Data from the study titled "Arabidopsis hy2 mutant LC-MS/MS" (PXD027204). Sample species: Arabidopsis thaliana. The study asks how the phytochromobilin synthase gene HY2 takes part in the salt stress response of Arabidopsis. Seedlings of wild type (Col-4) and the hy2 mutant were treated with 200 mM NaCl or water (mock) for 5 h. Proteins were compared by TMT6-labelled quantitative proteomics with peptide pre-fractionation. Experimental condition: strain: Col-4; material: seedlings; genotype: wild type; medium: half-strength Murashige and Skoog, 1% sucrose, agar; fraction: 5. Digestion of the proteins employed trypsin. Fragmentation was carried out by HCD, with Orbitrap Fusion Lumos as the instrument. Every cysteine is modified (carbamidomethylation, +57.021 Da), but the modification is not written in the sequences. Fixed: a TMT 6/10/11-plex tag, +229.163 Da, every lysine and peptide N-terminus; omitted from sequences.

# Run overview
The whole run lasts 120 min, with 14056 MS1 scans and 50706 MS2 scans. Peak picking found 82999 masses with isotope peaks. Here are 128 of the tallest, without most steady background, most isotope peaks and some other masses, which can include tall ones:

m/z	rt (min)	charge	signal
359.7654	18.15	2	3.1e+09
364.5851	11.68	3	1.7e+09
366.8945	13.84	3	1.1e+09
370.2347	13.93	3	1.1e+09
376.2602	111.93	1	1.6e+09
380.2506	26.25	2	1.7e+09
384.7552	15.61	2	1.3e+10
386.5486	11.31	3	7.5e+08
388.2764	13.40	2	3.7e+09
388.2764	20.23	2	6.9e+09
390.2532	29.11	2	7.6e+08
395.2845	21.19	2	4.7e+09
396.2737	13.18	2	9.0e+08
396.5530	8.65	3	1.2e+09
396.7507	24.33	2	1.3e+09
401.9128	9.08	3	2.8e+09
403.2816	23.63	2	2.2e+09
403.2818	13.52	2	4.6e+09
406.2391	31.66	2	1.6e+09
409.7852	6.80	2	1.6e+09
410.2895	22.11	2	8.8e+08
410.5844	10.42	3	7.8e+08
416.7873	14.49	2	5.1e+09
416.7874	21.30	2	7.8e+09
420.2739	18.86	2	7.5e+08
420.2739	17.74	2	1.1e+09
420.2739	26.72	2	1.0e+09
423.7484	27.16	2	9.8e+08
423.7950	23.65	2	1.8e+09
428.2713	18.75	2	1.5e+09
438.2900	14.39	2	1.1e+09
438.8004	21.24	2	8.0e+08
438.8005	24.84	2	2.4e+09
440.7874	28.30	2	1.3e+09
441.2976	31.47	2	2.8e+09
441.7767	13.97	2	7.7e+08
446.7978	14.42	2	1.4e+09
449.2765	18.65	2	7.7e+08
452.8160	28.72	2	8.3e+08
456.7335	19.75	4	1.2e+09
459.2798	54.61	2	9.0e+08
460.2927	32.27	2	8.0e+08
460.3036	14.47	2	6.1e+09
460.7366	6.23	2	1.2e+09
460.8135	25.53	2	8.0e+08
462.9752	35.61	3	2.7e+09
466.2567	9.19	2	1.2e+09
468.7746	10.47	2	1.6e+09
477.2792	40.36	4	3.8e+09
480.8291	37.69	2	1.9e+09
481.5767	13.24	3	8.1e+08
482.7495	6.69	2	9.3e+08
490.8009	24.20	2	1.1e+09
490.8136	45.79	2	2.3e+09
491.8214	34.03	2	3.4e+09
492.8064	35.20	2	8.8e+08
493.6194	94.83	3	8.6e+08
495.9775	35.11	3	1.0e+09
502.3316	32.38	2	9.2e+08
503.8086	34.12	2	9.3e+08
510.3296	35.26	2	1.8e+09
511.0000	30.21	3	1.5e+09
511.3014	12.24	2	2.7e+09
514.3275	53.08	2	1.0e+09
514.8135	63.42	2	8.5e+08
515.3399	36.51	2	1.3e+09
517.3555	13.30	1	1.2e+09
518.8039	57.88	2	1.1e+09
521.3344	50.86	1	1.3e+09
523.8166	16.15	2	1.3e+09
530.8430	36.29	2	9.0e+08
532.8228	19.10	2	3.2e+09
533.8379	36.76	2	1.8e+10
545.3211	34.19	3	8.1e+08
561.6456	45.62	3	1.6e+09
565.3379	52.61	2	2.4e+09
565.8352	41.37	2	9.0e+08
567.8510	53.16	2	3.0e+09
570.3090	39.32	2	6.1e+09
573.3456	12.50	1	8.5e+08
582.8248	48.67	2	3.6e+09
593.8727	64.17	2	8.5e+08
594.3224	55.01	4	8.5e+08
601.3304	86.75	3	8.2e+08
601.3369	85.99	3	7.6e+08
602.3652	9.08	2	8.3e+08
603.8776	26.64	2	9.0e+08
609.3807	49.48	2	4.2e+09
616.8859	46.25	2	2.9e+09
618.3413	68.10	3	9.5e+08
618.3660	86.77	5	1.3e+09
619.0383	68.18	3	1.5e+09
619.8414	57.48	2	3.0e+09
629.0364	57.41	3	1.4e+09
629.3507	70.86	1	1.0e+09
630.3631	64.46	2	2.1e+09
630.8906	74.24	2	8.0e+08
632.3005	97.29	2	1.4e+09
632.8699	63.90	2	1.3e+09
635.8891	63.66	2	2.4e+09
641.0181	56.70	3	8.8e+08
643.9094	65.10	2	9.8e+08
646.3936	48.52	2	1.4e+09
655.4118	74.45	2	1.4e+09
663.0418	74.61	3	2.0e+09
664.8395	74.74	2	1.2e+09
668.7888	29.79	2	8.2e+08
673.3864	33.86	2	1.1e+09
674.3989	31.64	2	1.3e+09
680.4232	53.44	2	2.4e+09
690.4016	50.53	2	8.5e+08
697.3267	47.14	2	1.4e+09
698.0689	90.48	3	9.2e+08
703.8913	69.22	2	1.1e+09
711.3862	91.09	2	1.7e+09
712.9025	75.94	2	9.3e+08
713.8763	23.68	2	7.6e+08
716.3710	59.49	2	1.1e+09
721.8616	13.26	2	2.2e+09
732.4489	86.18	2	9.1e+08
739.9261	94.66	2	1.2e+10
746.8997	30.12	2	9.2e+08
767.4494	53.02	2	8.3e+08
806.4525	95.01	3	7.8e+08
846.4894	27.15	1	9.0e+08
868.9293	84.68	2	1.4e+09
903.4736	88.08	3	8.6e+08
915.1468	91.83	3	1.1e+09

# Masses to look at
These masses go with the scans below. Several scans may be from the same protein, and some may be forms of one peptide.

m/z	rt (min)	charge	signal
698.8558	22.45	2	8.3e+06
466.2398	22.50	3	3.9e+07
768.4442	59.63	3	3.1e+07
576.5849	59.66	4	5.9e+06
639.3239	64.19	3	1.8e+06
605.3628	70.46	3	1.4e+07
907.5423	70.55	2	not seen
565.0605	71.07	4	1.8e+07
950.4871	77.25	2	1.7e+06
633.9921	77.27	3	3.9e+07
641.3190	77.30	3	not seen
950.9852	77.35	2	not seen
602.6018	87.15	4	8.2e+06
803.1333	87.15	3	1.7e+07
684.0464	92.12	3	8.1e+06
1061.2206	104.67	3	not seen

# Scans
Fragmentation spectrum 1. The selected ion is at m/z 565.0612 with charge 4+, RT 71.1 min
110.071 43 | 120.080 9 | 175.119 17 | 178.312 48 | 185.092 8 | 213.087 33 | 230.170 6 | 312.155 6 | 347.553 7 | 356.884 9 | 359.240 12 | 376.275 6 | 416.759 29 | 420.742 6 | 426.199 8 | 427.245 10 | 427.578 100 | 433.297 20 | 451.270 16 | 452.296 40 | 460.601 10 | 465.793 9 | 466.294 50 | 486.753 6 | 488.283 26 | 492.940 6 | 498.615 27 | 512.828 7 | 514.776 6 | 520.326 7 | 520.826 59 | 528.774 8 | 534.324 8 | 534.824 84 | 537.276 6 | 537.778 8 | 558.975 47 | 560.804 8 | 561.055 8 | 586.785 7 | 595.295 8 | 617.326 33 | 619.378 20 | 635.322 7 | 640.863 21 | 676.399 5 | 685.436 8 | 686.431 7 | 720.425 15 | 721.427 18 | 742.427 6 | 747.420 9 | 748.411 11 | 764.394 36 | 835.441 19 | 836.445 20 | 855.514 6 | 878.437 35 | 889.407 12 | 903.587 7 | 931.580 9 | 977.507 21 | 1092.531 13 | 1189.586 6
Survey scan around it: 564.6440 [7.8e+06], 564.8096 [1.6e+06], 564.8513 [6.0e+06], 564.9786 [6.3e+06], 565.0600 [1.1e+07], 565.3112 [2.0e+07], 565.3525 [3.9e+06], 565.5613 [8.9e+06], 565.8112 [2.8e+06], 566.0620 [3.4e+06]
Peaks accounted for:
* 175.119 = y1
* 359.240 = y3
* 488.283 = y4
* 617.326 = y5
* 764.394 = y6
* 878.437 = y7
* 977.507 = y8
* 1092.531 = y9
* 1189.586 = y10
* 595.295 = y10++
* 416.759 = b3++
* 931.580 = b4
* 466.294 = b4++
* 534.824 = b5++
* 356.884 = b5+++
* 640.863 = b7++
* 427.578 = b7+++
* 460.601 = b8+++
* 747.420 = b9++
* 498.615 = b9+++
* 586.785 = y10-NH3++
* 903.587 = a4
* 560.804 = precursor-NH3++++
* 185.092 = int(PD-CO)
* 213.087 = int(PD)
* 312.155 = int(PDV)
* 426.199 = int(PDVN)
* 110.071 = imm H
* 120.080 = imm F
* 230.170 = whole tag
* 561.055 = precursor-NH3++++ isotope
Putative peptide: KMNVHPDVNFEELAR
Confidence in the match: very strong, 99%
From: 26S proteasome regulatory subunit 6A homolog A (RPT5A, Q9SEI2)
Probably mixed in: EFELSHTWGK [z=3] - y1 376.275, y2 433.297, y3 619.378, b3 635.322, y4 720.425, b4 748.411, b5 835.441

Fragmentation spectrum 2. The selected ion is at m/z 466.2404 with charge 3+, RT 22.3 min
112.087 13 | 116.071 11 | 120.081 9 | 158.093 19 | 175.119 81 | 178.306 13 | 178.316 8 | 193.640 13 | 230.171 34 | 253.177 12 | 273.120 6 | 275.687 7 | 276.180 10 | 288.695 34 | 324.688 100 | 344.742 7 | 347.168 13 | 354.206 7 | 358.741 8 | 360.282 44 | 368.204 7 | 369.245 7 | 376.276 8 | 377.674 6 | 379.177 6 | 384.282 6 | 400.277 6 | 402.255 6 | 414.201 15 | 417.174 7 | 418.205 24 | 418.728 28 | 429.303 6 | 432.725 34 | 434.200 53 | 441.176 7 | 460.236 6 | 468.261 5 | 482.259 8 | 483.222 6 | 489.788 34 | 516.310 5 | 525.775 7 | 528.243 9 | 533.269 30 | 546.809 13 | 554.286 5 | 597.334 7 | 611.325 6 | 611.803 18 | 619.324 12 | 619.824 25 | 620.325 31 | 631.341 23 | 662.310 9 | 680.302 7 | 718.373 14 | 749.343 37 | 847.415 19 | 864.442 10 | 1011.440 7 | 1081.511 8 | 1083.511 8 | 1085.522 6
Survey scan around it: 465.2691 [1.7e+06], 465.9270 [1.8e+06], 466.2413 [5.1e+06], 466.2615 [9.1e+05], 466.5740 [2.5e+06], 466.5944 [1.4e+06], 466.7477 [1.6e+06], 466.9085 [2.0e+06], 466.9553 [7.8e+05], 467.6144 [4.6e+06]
Peaks accounted for:
* 175.119 = y1
* 347.168 = y3
* 434.200 = y4
* 533.269 = y5
* 662.310 = y6
* 749.343 = y7
* 1011.440 = y9
* 193.640 = b1++
* 324.688 = b3++
* 368.204 = b4++
* 864.442 = b5
* 432.725 = b5++
* 482.259 = b6++
* 525.775 = b7++
* 554.286 = b8++
* 611.803 = b9++
* 158.093 = y1-NH3
* 273.120 = y2-NH3
* 417.174 = y4-NH3
* 516.310 = b2-NH3
* 631.341 = b3-NH3
* 718.373 = b4-NH3
* 847.415 = b5-NH3
* 460.236 = precursor-H2O+++
* 112.087 = imm R-NH3
* 120.081 = imm F
* 230.171 = whole tag
Putative peptide: RFDSEVSGDR
Confidence in the match: very strong, 99%
From: 26S proteasome regulatory subunit 6A homolog A (RPT5A, Q9SEI2) (or a close relative)

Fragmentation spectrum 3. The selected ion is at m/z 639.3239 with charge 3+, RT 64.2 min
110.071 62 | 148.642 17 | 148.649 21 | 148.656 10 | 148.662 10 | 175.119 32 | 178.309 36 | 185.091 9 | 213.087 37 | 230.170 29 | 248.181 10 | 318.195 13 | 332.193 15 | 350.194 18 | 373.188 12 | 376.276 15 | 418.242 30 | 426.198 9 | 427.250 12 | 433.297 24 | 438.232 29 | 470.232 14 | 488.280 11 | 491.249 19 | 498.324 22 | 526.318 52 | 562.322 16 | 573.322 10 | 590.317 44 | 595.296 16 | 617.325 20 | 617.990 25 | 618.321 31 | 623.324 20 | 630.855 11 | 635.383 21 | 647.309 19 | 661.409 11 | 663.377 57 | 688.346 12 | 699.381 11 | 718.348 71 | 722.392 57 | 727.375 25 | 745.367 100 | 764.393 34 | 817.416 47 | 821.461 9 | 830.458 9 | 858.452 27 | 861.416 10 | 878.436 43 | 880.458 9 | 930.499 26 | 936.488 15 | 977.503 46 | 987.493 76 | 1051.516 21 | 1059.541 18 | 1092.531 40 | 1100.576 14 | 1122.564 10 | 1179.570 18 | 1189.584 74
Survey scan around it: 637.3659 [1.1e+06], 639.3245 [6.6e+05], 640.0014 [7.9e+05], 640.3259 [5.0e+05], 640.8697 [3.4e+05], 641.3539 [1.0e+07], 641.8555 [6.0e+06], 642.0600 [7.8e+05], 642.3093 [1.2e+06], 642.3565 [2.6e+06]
Relative to scan 1, this peptide measures about 341.27 Da lighter. Shared peaks include that scan's y4, y5, y6, y7, y8, y9, y10 and y10++. Moved by the same mass, divided by the ion's charge: that scan's b4 to 590.317 (b3 here), b7++ to 470.232 (b6++ here).
Peaks accounted for:
* 175.119 = y1
* 488.280 = y4
* 617.325 = y5
* 764.393 = y6
* 878.436 = y7
* 977.503 = y8
* 1092.531 = y9
* 1189.584 = y10
* 595.296 = y10++
* 491.249 = b2
* 590.317 = b3
* 727.375 = b4
* 470.232 = b6++
* 861.416 = y7-NH3
* 427.250 = b2-CH4SO
* 526.318 = b3-CH4SO
* 663.377 = b4-CH4SO
* 562.322 = a3
* 699.381 = a4
* 617.990 = precursor-CH4SO+++
* 426.198 = int(PDVN)
* 110.071 = imm H
* 230.170 = whole tag
* 618.321 = precursor-CH4SO+++ isotope
Putative peptide: M[Oxidation]NVHPDVNFEELAR
Confidence in the match: very strong, 99%
From: 26S proteasome regulatory subunit 6A homolog A (RPT5A, Q9SEI2)

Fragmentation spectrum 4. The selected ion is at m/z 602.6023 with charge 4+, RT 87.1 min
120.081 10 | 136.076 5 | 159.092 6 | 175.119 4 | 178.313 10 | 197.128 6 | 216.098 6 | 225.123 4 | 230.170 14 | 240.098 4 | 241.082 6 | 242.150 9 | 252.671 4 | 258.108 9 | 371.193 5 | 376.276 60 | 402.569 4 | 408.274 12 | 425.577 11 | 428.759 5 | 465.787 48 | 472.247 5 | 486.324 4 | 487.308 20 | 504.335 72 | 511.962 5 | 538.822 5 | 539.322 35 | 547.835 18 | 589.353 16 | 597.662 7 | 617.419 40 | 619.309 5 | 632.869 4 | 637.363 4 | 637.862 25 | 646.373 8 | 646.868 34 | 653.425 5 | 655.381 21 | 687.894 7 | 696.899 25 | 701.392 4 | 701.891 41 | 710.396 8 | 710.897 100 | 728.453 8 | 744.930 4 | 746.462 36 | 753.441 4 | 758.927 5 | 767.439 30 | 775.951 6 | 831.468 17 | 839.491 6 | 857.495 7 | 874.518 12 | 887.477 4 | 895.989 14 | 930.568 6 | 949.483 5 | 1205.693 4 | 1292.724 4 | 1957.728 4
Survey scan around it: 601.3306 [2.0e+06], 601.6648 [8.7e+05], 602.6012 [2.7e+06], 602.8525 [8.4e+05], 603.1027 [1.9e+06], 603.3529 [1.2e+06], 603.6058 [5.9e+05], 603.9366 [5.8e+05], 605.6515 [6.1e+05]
Peaks accounted for:
* 376.276 = y1
* 504.335 = y2
* 252.671 = y2++
* 617.419 = y3
* 746.462 = y4
* 874.518 = y5
* 408.274 = b3++
* 930.568 = b4
* 465.787 = b4++
* 539.322 = b5++
* 1205.693 = b6
* 1292.724 = b7
* 646.868 = b7++
* 710.897 = b8++
* 767.439 = b9++
* 831.468 = b10++
* 895.989 = b11++
* 486.324 = y2-H2O
* 487.308 = y2-NH3
* 728.453 = y4-H2O
* 857.495 = y5-NH3
* 428.759 = y5-H2O++
* 637.862 = b7-H2O++
* 701.891 = b8-H2O++
* 758.927 = b9-NH3++
* 887.477 = b11-NH3++
* 216.098 = int(QS)
* 240.098 = int(QE-H2O)
* 242.150 = int(QL)
* 258.108 = int(QE)
* 371.193 = int(LQE)
* 120.081 = imm F
* 230.170 = whole tag
Putative peptide: KLDDFQSQLQELQK
Confidence in the match: very strong, 99%
From: 65-kDa microtubule-associated protein 1 (MAP65-1, Q9FLP0)

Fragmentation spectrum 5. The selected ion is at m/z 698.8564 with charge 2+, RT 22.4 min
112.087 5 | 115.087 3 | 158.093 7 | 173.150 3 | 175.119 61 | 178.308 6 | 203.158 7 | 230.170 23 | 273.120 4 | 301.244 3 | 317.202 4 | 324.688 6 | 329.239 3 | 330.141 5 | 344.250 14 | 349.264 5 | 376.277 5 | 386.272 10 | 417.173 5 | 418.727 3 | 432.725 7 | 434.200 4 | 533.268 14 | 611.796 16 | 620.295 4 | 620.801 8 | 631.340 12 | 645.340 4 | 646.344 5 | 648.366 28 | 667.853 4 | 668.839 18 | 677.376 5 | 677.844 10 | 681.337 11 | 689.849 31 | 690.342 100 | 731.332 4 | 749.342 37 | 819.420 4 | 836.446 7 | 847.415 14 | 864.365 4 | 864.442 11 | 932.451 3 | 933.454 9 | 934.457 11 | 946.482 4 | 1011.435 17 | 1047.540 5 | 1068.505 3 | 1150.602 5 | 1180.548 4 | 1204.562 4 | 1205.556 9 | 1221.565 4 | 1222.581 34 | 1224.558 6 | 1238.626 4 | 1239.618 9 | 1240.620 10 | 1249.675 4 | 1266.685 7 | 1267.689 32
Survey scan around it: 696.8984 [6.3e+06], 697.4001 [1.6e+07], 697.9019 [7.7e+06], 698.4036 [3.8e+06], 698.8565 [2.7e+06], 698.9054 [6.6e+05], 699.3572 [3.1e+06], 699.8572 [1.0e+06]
The same neutral mass as scan 2, at another charge and at about the same time. Recurring here: that scan's b5, b5++, b9++, y1, y4, y5, y7 and y9.
Peaks accounted for:
* 175.119 = y1
* 434.200 = y4
* 533.268 = y5
* 749.342 = y7
* 864.365 = y8
* 1011.435 = y9
* 386.272 = b1
* 648.366 = b3
* 864.442 = b5
* 432.725 = b5++
* 1222.581 = b9
* 611.796 = b9++
* 158.093 = y1-NH3
* 273.120 = y2-NH3
* 330.141 = y3-NH3
* 417.173 = y4-NH3
* 731.332 = y7-H2O
* 631.340 = b3-NH3
* 847.415 = b5-NH3
* 946.482 = b6-NH3
* 1205.556 = b9-NH3
* 836.446 = a5
* 689.849 = precursor-H2O++
* 690.342 = precursor-NH3++
* 112.087 = imm R-NH3
* 230.170 = whole tag
Putative peptide: RFDSEVSGDR
Confidence in the match: very strong, 99%
From: 26S proteasome regulatory subunit 6A homolog A (RPT5A, Q9SEI2) (or a close relative)

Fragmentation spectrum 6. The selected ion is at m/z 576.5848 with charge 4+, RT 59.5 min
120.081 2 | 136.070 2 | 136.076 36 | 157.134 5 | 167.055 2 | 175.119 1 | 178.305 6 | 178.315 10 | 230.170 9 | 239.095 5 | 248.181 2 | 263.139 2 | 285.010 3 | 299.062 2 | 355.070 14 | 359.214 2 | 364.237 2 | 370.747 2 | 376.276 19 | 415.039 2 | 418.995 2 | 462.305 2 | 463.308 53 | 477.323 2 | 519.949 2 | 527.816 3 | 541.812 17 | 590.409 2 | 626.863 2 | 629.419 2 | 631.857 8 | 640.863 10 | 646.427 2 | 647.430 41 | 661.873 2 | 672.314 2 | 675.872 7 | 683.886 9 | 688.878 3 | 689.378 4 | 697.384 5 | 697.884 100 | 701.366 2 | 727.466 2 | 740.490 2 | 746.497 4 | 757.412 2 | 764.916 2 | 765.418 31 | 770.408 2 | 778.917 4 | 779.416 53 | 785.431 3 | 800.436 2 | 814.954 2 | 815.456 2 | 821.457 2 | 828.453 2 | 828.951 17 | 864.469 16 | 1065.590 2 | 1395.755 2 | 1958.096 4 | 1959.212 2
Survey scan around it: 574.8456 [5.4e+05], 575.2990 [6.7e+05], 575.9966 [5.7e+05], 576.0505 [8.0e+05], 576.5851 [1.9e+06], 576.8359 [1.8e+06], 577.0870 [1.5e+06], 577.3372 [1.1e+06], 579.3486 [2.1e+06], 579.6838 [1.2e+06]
Peaks accounted for:
* 376.276 = y1
* 463.308 = y2
* 647.430 = y4
* 746.497 = y5
* 359.214 = b1
* 541.812 = b8++
* 640.863 = b10++
* 697.884 = b11++
* 779.416 = b12++
* 828.951 = b13++
* 864.469 = b14++
* 629.419 = y4-H2O
* 1065.590 = b8-NH3
* 631.857 = b10-H2O++
* 688.878 = b11-H2O++
* 770.408 = b12-H2O++
* 263.139 = int(YV)
* 136.076 = imm Y
* 230.170 = whole tag
* 689.378 = b11-H2O++ isotope
Putative peptide: ETLNRPAAPTNYVAISK
Confidence in the match: very strong, 99%
From: 65-kDa microtubule-associated protein 1 (MAP65-1, Q9FLP0)

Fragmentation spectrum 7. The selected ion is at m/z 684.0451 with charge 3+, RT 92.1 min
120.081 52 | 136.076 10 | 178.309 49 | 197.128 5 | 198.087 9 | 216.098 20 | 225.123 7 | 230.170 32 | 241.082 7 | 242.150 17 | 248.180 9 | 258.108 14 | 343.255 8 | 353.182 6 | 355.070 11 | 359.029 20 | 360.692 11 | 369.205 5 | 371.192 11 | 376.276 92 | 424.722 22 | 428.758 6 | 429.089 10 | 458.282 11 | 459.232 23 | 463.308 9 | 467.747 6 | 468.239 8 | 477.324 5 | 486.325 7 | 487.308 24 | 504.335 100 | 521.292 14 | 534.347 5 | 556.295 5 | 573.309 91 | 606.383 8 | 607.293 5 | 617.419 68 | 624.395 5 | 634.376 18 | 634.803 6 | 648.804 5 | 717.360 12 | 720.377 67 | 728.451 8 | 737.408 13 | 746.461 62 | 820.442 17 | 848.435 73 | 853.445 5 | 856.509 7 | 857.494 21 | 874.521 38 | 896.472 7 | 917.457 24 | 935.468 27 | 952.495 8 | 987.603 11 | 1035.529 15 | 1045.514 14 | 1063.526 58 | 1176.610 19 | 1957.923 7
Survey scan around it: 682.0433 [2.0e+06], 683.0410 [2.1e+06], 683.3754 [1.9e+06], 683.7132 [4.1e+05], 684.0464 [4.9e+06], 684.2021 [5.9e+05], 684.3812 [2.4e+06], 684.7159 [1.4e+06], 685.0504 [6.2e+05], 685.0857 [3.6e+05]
Against scan 4, the neutral mass is about 357.27 Da lighter. Shared peaks include that scan's y1, y2, y3, y4 and y5. Moved by the same mass: scan 4's b4 to 573.309 (b3 here), b6 to 848.435 (b5 here), b7 to 935.468 (b6 here).
Peaks accounted for:
* 376.276 = y1
* 504.335 = y2
* 617.419 = y3
* 746.461 = y4
* 874.521 = y5
* 987.603 = y6
* 343.255 = b1
* 458.282 = b2
* 573.309 = b3
* 720.377 = b4
* 848.435 = b5
* 935.468 = b6
* 1063.526 = b7
* 1176.610 = b8
* 486.325 = y2-H2O
* 487.308 = y2-NH3
* 728.451 = y4-H2O
* 856.509 = y5-H2O
* 857.494 = y5-NH3
* 428.758 = y5-H2O++
* 917.457 = b6-H2O
* 1045.514 = b7-H2O
* 820.442 = a5
* 1035.529 = a7
* 198.087 = int(QS-H2O)
* 216.098 = int(QS)
* 242.150 = int(QL)
* 258.108 = int(QE)
* 353.182 = int(LQE-H2O)
* 371.192 = int(LQE)
* 120.081 = imm F
* 230.170 = whole tag
Putative peptide: LDDFQSQLQELQK
Confidence in the match: very strong, 99%
From: 65-kDa microtubule-associated protein 1 (MAP65-1, Q9FLP0)

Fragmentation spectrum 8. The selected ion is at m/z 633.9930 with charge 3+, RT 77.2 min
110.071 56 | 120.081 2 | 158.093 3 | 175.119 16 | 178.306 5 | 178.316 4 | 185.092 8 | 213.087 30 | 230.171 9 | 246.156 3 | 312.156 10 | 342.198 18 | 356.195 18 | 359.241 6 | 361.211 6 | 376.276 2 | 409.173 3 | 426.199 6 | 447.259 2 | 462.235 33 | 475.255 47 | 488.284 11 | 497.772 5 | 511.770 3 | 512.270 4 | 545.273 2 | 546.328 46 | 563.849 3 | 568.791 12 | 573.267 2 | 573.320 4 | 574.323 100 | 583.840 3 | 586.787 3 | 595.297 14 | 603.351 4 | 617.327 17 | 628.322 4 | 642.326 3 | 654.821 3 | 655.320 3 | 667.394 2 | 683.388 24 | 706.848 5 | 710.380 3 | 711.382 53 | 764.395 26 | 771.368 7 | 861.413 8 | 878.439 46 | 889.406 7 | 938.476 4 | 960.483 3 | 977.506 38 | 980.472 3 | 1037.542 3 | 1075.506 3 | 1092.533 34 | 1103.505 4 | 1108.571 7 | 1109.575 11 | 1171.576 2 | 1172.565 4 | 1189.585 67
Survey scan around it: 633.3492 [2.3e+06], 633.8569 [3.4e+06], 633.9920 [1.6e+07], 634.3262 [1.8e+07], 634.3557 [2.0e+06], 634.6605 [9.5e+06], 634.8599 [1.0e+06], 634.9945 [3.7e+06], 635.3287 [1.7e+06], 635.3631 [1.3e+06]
Against scan 3, this peptide measures about 15.99 Da lighter. The peaks in common include that scan's y4, y5, y6, y7, y8, y9, y10 and y10++. Moved by the same mass, divided by the ion's charge: scan 3's b2 to 475.255, b3 to 574.323, b4 to 711.382, b6++ to 462.235.
Peaks accounted for:
* 175.119 = y1
* 246.156 = y2
* 359.241 = y3
* 488.284 = y4
* 617.327 = y5
* 764.395 = y6
* 878.439 = y7
* 977.506 = y8
* 1092.533 = y9
* 1189.585 = y10
* 595.297 = y10++
* 361.211 = b1
* 475.255 = b2
* 574.323 = b3
* 711.382 = b4
* 356.195 = b4++
* 462.235 = b6++
* 511.770 = b7++
* 568.791 = b8++
* 642.326 = b9++
* 706.848 = b10++
* 771.368 = b11++
* 158.093 = y1-NH3
* 861.413 = y7-NH3
* 960.483 = y8-NH3
* 1075.506 = y9-NH3
* 1171.576 = y10-H2O
* 1172.565 = y10-NH3
* 586.787 = y10-NH3++
* 654.821 = y11-H2O++
* 655.320 = y11-NH3++
* 447.259 = a2
* 546.328 = a3
* 683.388 = a4
* 628.322 = precursor-NH3+++
* 185.092 = int(PD-CO)
* 213.087 = int(PD)
* 312.156 = int(PDV)
* 426.199 = int(PDVN)
* 573.267 = int(PDVNF)
* 110.071 = imm H
* 120.081 = imm F
* 230.171 = whole tag
* 512.270 = b7++ isotope
Putative peptide: MNVHPDVNFEELAR
Confidence in the match: very strong, 99%
From: 26S proteasome regulatory subunit 6A homolog A (RPT5A, Q9SEI2)

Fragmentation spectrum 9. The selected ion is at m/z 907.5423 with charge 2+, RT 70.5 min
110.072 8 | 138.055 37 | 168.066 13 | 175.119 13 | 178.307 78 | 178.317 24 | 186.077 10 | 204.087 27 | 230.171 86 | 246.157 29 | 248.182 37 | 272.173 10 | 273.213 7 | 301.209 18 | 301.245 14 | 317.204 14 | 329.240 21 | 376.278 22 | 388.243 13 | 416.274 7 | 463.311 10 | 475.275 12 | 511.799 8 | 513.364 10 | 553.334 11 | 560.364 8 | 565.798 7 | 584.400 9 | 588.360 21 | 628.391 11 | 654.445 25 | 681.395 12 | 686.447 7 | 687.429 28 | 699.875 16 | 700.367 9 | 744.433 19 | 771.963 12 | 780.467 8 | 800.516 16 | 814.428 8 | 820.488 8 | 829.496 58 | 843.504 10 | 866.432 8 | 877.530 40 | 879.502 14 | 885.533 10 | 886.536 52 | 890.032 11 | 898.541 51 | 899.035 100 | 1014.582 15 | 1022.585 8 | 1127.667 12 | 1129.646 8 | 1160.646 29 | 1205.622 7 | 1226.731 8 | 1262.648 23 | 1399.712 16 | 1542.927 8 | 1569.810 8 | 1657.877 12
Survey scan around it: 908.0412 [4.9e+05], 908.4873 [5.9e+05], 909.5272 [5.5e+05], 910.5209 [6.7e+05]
Peaks accounted for:
* 175.119 = y1
* 272.173 = y2
* 654.445 = y5
* 1014.582 = y9
* 1127.667 = y10
* 1226.731 = y11
* 301.209 = b1
* 388.243 = b2
* 475.275 = b3
* 588.360 = b4
* 687.429 = b5
* 800.516 = b6
* 1160.646 = b10
* 1542.927 = b13
* 771.963 = b13++
* 820.488 = b14++
* 273.213 = a1
* 560.364 = a4
* 898.541 = precursor-H2O++
* 899.035 = precursor-NH3++
* 230.171 = whole tag
Putative peptide: ASSIVISGTDIIRPR
Confidence in the match: very strong, 99%
From: Fumarylacetoacetase (FAH, Q8RW90)

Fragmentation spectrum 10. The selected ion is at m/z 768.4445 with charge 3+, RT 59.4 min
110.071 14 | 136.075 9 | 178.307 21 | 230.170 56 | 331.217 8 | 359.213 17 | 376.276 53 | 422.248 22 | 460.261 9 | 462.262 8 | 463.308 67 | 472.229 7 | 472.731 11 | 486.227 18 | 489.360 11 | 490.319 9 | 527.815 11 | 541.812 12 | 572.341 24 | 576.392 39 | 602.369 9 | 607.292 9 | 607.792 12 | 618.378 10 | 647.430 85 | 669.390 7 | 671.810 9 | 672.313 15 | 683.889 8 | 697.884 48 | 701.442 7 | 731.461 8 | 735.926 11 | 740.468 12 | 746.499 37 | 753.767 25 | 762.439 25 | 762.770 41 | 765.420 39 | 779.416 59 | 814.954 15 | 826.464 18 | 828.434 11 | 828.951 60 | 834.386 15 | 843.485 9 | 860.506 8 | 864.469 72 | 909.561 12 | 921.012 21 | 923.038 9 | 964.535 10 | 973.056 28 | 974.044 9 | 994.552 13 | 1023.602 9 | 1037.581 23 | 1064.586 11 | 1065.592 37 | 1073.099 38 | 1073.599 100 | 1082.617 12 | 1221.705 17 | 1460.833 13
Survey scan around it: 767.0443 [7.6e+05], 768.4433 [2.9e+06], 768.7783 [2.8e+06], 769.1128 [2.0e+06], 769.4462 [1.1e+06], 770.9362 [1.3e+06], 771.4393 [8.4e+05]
Same neutral mass as scan 6, in a different charge state and at about the same time. The peaks in common include that scan's b11++, b12++, b13++, b14++, y1, y2, y4 and y5.
Peaks accounted for:
* 376.276 = y1
* 463.308 = y2
* 576.392 = y3
* 647.430 = y4
* 746.499 = y5
* 909.561 = y6
* 1023.602 = y7
* 1221.705 = y9
* 1460.833 = y12
* 973.056 = y16++
* 359.213 = b1
* 460.261 = b2
* 843.485 = b5
* 422.248 = b5++
* 1082.617 = b8
* 541.812 = b8++
* 697.884 = b11++
* 779.416 = b12++
* 828.951 = b13++
* 864.469 = b14++
* 921.012 = b15++
* 964.535 = b16++
* 826.464 = b5-NH3
* 462.262 = b6-NH3++
* 994.552 = b7-NH3
* 1065.592 = b8-NH3
* 331.217 = a1
* 762.439 = precursor-H2O+++
* 762.770 = precursor-NH3+++
* 136.075 = imm Y
* 230.170 = whole tag
Putative peptide: ETLNRPAAPTNYVAISK
Confidence in the match: very strong, 99%
From: 65-kDa microtubule-associated protein 1 (MAP65-1, Q9FLP0)

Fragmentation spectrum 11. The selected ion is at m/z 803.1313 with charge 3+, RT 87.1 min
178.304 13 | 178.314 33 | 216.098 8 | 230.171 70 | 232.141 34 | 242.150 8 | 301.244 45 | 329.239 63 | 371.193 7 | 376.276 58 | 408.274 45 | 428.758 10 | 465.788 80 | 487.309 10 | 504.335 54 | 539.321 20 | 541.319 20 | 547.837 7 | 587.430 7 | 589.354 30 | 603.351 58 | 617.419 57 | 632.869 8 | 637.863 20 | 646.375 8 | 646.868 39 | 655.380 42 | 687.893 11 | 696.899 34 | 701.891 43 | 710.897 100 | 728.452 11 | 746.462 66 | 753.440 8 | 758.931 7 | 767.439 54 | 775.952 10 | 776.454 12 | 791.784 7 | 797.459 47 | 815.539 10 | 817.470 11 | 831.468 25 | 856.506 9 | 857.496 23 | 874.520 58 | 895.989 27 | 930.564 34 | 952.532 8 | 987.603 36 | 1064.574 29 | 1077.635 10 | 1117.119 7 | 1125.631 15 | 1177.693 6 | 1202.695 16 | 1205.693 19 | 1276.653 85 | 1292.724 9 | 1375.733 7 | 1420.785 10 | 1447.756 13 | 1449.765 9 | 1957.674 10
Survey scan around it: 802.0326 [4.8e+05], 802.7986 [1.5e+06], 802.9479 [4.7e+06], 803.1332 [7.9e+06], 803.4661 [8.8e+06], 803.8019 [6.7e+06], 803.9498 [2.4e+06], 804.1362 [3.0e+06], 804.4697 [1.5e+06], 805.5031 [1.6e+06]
The same neutral mass as scan 4, at another charge and at about the same time. Shared peaks include scan 4's b9++, b10++, b11++, y1, y2, y3, y4 and y5.
Peaks accounted for:
* 376.276 = y1
* 504.335 = y2
* 617.419 = y3
* 746.462 = y4
* 874.520 = y5
* 987.603 = y6
* 1202.695 = y8
* 587.430 = b1
* 815.539 = b3
* 408.274 = b3++
* 930.564 = b4
* 465.788 = b4++
* 1077.635 = b5
* 539.321 = b5++
* 1205.693 = b6
* 603.351 = b6++
* 1292.724 = b7
* 646.868 = b7++
* 1420.785 = b8
* 710.897 = b8++
* 767.439 = b9++
* 831.468 = b10++
* 895.989 = b11++
* 952.532 = b12++
* 487.309 = y2-NH3
* 728.452 = y4-H2O
* 856.506 = y5-H2O
* 857.496 = y5-NH3
* 428.758 = y5-H2O++
* 637.863 = b7-H2O++
* 701.891 = b8-H2O++
* 758.931 = b9-NH3++
* 1177.693 = a6
* 797.459 = precursor-NH3+++
* 216.098 = int(QS)
* 242.150 = int(QL)
* 371.193 = int(LQE)
* 230.171 = whole tag
Putative peptide: KLDDFQSQLQELQK
Confidence in the match: very strong, 99%
From: 65-kDa microtubule-associated protein 1 (MAP65-1, Q9FLP0)

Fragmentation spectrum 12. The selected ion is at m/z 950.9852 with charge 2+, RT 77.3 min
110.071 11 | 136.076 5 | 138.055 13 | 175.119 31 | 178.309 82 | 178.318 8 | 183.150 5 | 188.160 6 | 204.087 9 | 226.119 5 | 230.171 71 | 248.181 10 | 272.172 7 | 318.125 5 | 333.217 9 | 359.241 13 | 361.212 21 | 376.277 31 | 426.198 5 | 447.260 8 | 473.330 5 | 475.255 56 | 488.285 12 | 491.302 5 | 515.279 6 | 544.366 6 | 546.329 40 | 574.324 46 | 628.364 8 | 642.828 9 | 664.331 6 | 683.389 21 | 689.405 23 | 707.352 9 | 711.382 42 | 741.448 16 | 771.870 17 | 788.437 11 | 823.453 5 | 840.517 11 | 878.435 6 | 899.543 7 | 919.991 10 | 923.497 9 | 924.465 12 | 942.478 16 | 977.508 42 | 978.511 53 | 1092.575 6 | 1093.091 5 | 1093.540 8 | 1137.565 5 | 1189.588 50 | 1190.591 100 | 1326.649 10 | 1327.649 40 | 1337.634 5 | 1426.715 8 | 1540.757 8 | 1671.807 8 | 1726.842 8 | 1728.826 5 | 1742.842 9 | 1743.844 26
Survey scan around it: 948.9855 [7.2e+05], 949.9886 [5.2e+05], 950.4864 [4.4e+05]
Peaks accounted for:
* 175.119 = y1
* 359.241 = y3
* 488.285 = y4
* 878.435 = y7
* 977.508 = y8
* 1189.588 = y10
* 1326.649 = y11
* 361.212 = b1
* 475.255 = b2
* 574.324 = b3
* 711.382 = b4
* 333.217 = a1
* 447.260 = a2
* 546.329 = a3
* 683.389 = a4
* 426.198 = int(PDVN)
* 110.071 = imm H
* 230.171 = whole tag
* 978.511 = y8 isotope
* 1190.591 = y10 isotope
* 1327.649 = y11 isotope
Putative peptide: MNVHPDVNFEELAR with an M+1 precursor
Confidence in the match: very strong, 99%
From: 26S proteasome regulatory subunit 6A homolog A (RPT5A, Q9SEI2)

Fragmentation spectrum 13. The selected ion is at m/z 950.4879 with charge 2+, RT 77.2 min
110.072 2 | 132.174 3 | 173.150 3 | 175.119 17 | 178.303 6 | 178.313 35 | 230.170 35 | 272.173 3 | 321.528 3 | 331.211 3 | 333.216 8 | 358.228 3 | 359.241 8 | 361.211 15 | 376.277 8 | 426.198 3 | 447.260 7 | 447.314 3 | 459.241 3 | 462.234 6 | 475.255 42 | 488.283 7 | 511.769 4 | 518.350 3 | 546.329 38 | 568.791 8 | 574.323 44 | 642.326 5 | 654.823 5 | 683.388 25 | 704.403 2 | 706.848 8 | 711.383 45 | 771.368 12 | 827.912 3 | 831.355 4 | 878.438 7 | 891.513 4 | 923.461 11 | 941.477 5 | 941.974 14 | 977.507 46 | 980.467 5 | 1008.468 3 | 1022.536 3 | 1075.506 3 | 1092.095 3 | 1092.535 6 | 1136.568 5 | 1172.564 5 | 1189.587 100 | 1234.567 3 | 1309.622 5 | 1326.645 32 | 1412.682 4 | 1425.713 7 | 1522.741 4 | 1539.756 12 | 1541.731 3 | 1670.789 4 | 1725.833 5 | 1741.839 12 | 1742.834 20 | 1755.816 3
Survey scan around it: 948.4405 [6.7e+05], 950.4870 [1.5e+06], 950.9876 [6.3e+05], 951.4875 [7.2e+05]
The same neutral mass as scan 8, in a different charge state and at about the same time. Recurring here: scan 8's b11++, y1, y3, y4, y7, y8, y9 and y10.
Peaks accounted for:
* 175.119 = y1
* 359.241 = y3
* 488.283 = y4
* 878.438 = y7
* 977.507 = y8
* 1092.535 = y9
* 1189.587 = y10
* 1326.645 = y11
* 1425.713 = y12
* 1539.756 = y13
* 361.211 = b1
* 475.255 = b2
* 574.323 = b3
* 711.383 = b4
* 923.461 = b6
* 1022.536 = b7
* 511.769 = b7++
* 1136.568 = b8
* 568.791 = b8++
* 642.326 = b9++
* 1412.682 = b10
* 706.848 = b10++
* 1541.731 = b11
* 771.368 = b11++
* 827.912 = b12++
* 1075.506 = y9-NH3
* 1172.564 = y10-NH3
* 1309.622 = y11-NH3
* 654.823 = y11-H2O++
* 1522.741 = y13-NH3
* 333.216 = a1
* 447.260 = a2
* 546.329 = a3
* 683.388 = a4
* 941.477 = precursor-H2O++
* 941.974 = precursor-NH3++
* 426.198 = int(PDVN)
* 110.072 = imm H
* 230.170 = whole tag
Putative peptide: MNVHPDVNFEELAR
Confidence in the match: very strong, 99%
From: 26S proteasome regulatory subunit 6A homolog A (RPT5A, Q9SEI2)

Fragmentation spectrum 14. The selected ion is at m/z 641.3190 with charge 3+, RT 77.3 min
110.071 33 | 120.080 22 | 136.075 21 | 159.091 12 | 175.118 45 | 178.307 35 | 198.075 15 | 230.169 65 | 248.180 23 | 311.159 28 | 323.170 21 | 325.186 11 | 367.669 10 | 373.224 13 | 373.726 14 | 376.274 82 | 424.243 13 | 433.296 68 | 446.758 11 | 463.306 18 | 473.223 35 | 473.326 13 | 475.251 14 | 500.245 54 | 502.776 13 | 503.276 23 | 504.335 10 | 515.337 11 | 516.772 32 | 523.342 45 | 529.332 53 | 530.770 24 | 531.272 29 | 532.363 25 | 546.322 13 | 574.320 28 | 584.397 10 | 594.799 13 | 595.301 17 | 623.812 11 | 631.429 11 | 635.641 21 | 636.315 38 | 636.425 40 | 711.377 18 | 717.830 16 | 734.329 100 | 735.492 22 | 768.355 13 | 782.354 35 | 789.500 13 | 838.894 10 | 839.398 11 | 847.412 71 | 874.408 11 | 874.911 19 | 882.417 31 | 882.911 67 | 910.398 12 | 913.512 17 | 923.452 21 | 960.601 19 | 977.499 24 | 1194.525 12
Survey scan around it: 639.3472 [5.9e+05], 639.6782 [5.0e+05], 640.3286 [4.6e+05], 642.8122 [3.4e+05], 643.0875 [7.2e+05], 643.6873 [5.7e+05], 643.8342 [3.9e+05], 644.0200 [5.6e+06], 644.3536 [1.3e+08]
Relative to scan 13, the neutral mass is about 21.97 Da heavier. The peaks in common include that scan's b2, b3, b4, y1 and y8. Moved by the same mass, divided by the ion's charge: that scan's b10++ to 717.830, b11++ to 782.354, b12++ to 838.894.
Peaks accounted for:
* 175.118 = y1
* 977.499 = y8
* 475.251 = b2
* 574.320 = b3
* 711.377 = b4
* 473.223 = b6++
* 717.830 = b10++
* 782.354 = b11++
* 838.894 = b12++
* 874.408 = b13++
* 1194.525 = y10-NH3
* 546.322 = a3
* 635.641 = precursor-NH3+++
* 110.071 = imm H
* 120.080 = imm F
* 230.169 = whole tag
* 839.398 = b12++ isotope
* 874.911 = b13++ isotope
Putative peptide: MNVHPDVNFEELAR + a sodium ion in place of a proton (+21.982 Da) (site open)
Confidence in the match: strong, 90%
From: 26S proteasome regulatory subunit 6A homolog A (RPT5A, Q9SEI2)

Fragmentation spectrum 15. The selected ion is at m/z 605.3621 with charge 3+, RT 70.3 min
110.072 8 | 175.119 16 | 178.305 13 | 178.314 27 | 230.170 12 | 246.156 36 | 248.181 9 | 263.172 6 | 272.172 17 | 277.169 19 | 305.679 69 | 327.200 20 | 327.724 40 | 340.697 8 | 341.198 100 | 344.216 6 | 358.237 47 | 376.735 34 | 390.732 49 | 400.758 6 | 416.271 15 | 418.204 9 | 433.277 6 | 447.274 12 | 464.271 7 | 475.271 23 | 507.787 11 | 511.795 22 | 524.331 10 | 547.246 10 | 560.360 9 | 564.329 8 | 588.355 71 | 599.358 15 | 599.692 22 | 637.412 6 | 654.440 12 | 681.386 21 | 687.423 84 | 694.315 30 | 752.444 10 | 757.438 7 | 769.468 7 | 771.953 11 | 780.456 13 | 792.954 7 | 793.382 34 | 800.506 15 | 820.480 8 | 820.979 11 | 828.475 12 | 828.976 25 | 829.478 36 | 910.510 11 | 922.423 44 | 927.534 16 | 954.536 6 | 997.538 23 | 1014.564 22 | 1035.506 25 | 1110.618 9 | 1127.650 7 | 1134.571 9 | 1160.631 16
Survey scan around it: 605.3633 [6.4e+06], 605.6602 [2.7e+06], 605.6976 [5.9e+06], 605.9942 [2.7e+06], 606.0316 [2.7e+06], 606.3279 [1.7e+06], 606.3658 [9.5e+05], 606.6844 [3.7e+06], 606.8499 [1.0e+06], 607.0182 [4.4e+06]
Same neutral mass as scan 9, in a different charge state and at about the same time. Recurring here: that scan's b10, b13++, b14++, y1, y2, y5, y9 and y10.
Peaks accounted for:
* 175.119 = y1
* 272.172 = y2
* 654.440 = y5
* 327.724 = y5++
* 769.468 = y6
* 927.534 = y8
* 464.271 = y8++
* 1014.564 = y9
* 507.787 = y9++
* 1127.650 = y10
* 564.329 = y10++
* 757.438 = y14++
* 475.271 = b3
* 588.355 = b4
* 687.423 = b5
* 800.506 = b6
* 1160.631 = b10
* 771.953 = b13++
* 820.480 = b14++
* 524.331 = y4-NH3
* 637.412 = y5-NH3
* 752.444 = y6-NH3
* 910.510 = y8-NH3
* 997.538 = y9-NH3
* 1110.618 = y10-NH3
* 447.274 = a3
* 560.360 = a4
* 599.358 = precursor-H2O+++
* 230.170 = whole tag
* 599.692 = precursor-H2O+++ isotope
* 820.979 = b14++ isotope
Putative peptide: ASSIVISGTDIIRPR
Confidence in the match: very strong, 99%
From: Fumarylacetoacetase (FAH, Q8RW90)
Probably mixed in: SVHGAVIEVFEGDAR [z=3] - y2 246.156, b2 416.271, y4 418.204, y5 547.246, b5 681.386, y6 694.315, b6 780.456, y7 793.382, y8 922.423, y9 1035.506, y10 1134.571

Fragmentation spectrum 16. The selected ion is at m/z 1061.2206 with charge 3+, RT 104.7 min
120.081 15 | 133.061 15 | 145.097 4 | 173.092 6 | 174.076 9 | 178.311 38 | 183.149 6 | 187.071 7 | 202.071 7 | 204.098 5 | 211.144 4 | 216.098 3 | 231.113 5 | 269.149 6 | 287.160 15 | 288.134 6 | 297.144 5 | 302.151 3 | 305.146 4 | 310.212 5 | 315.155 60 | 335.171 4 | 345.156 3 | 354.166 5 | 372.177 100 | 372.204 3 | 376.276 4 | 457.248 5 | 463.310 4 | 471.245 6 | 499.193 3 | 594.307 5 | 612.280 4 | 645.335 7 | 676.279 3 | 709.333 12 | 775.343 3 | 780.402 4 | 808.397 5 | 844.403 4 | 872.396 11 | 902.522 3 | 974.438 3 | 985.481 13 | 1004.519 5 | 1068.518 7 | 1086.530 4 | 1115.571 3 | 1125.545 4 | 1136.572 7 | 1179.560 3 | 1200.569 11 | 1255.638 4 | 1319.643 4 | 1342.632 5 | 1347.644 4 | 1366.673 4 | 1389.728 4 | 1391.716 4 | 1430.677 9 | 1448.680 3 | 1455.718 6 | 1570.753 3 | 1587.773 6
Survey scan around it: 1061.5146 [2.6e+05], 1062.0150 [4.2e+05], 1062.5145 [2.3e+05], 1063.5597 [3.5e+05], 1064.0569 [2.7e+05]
Peaks accounted for:
* 376.276 = y1
* 463.310 = y2
* 902.522 = b6
Putative peptide: IMSLIDSGNVEPTELLADM[Oxidation]DSQISK with an M+1 precursor
Confidence in the match: very weak, 35%
Next best: SSEHVESKSASEMDNGPAKM[Oxidation]K, very weak, 5%; IMSLIDSGN[Deamidated]VEPTELLADM[Oxidation]DSQISK, very weak, 5%; none of these, weak, 55%
From: 65-kDa microtubule-associated protein 1 (MAP65-1, Q9FLP0), if the peptide is right

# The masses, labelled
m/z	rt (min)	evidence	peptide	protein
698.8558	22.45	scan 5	RFDSEVSGDR	RPT5A (or a close relative)
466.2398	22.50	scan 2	RFDSEVSGDR	RPT5A (or a close relative)
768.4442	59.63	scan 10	ETLNRPAAPTNYVAISK	MAP65-1
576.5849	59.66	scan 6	ETLNRPAAPTNYVAISK	MAP65-1
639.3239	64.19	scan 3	M[Oxidation]NVHPDVNFEELAR	RPT5A
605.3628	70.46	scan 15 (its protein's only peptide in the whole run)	ASSIVISGTDIIRPR	FAH (rests on one peptide)
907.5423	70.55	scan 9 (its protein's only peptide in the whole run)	ASSIVISGTDIIRPR	FAH (rests on one peptide)
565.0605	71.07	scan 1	KMNVHPDVNFEELAR	RPT5A
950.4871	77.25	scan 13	MNVHPDVNFEELAR	RPT5A
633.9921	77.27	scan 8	MNVHPDVNFEELAR	RPT5A
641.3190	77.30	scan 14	MNVHPDVNFEELAR and a sodium ion in place of a proton (+21.982 Da), position not fixed by the fragments	RPT5A
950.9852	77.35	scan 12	MNVHPDVNFEELAR with an M+1 precursor	RPT5A
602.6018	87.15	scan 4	KLDDFQSQLQELQK	MAP65-1
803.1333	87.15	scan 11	KLDDFQSQLQELQK	MAP65-1
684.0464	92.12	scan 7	LDDFQSQLQELQK	MAP65-1
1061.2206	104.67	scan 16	IMSLIDSGNVEPTELLADM[Oxidation]DSQISK with an M+1 precursor (only a guess)	MAP65-1, if the peptide is right

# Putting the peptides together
- Scans 1, 2, 3, 5, 8, 12, 13 and 14: 3 peptides of 26S proteasome regulatory subunit 6A homolog A (RPT5A, Q9SEI2). These scans cover residues 280-289 and 357-371 of its 424 residues. 1 of the peptides could also come from a close relative.
- Scans 4, 6, 7, 10 and 11: 3 peptides of 65-kDa microtubule-associated protein 1 (MAP65-1, Q9FLP0). These scans cover residues 159-172 and 551-567 of its 587 residues. Scan 16 may belong here too.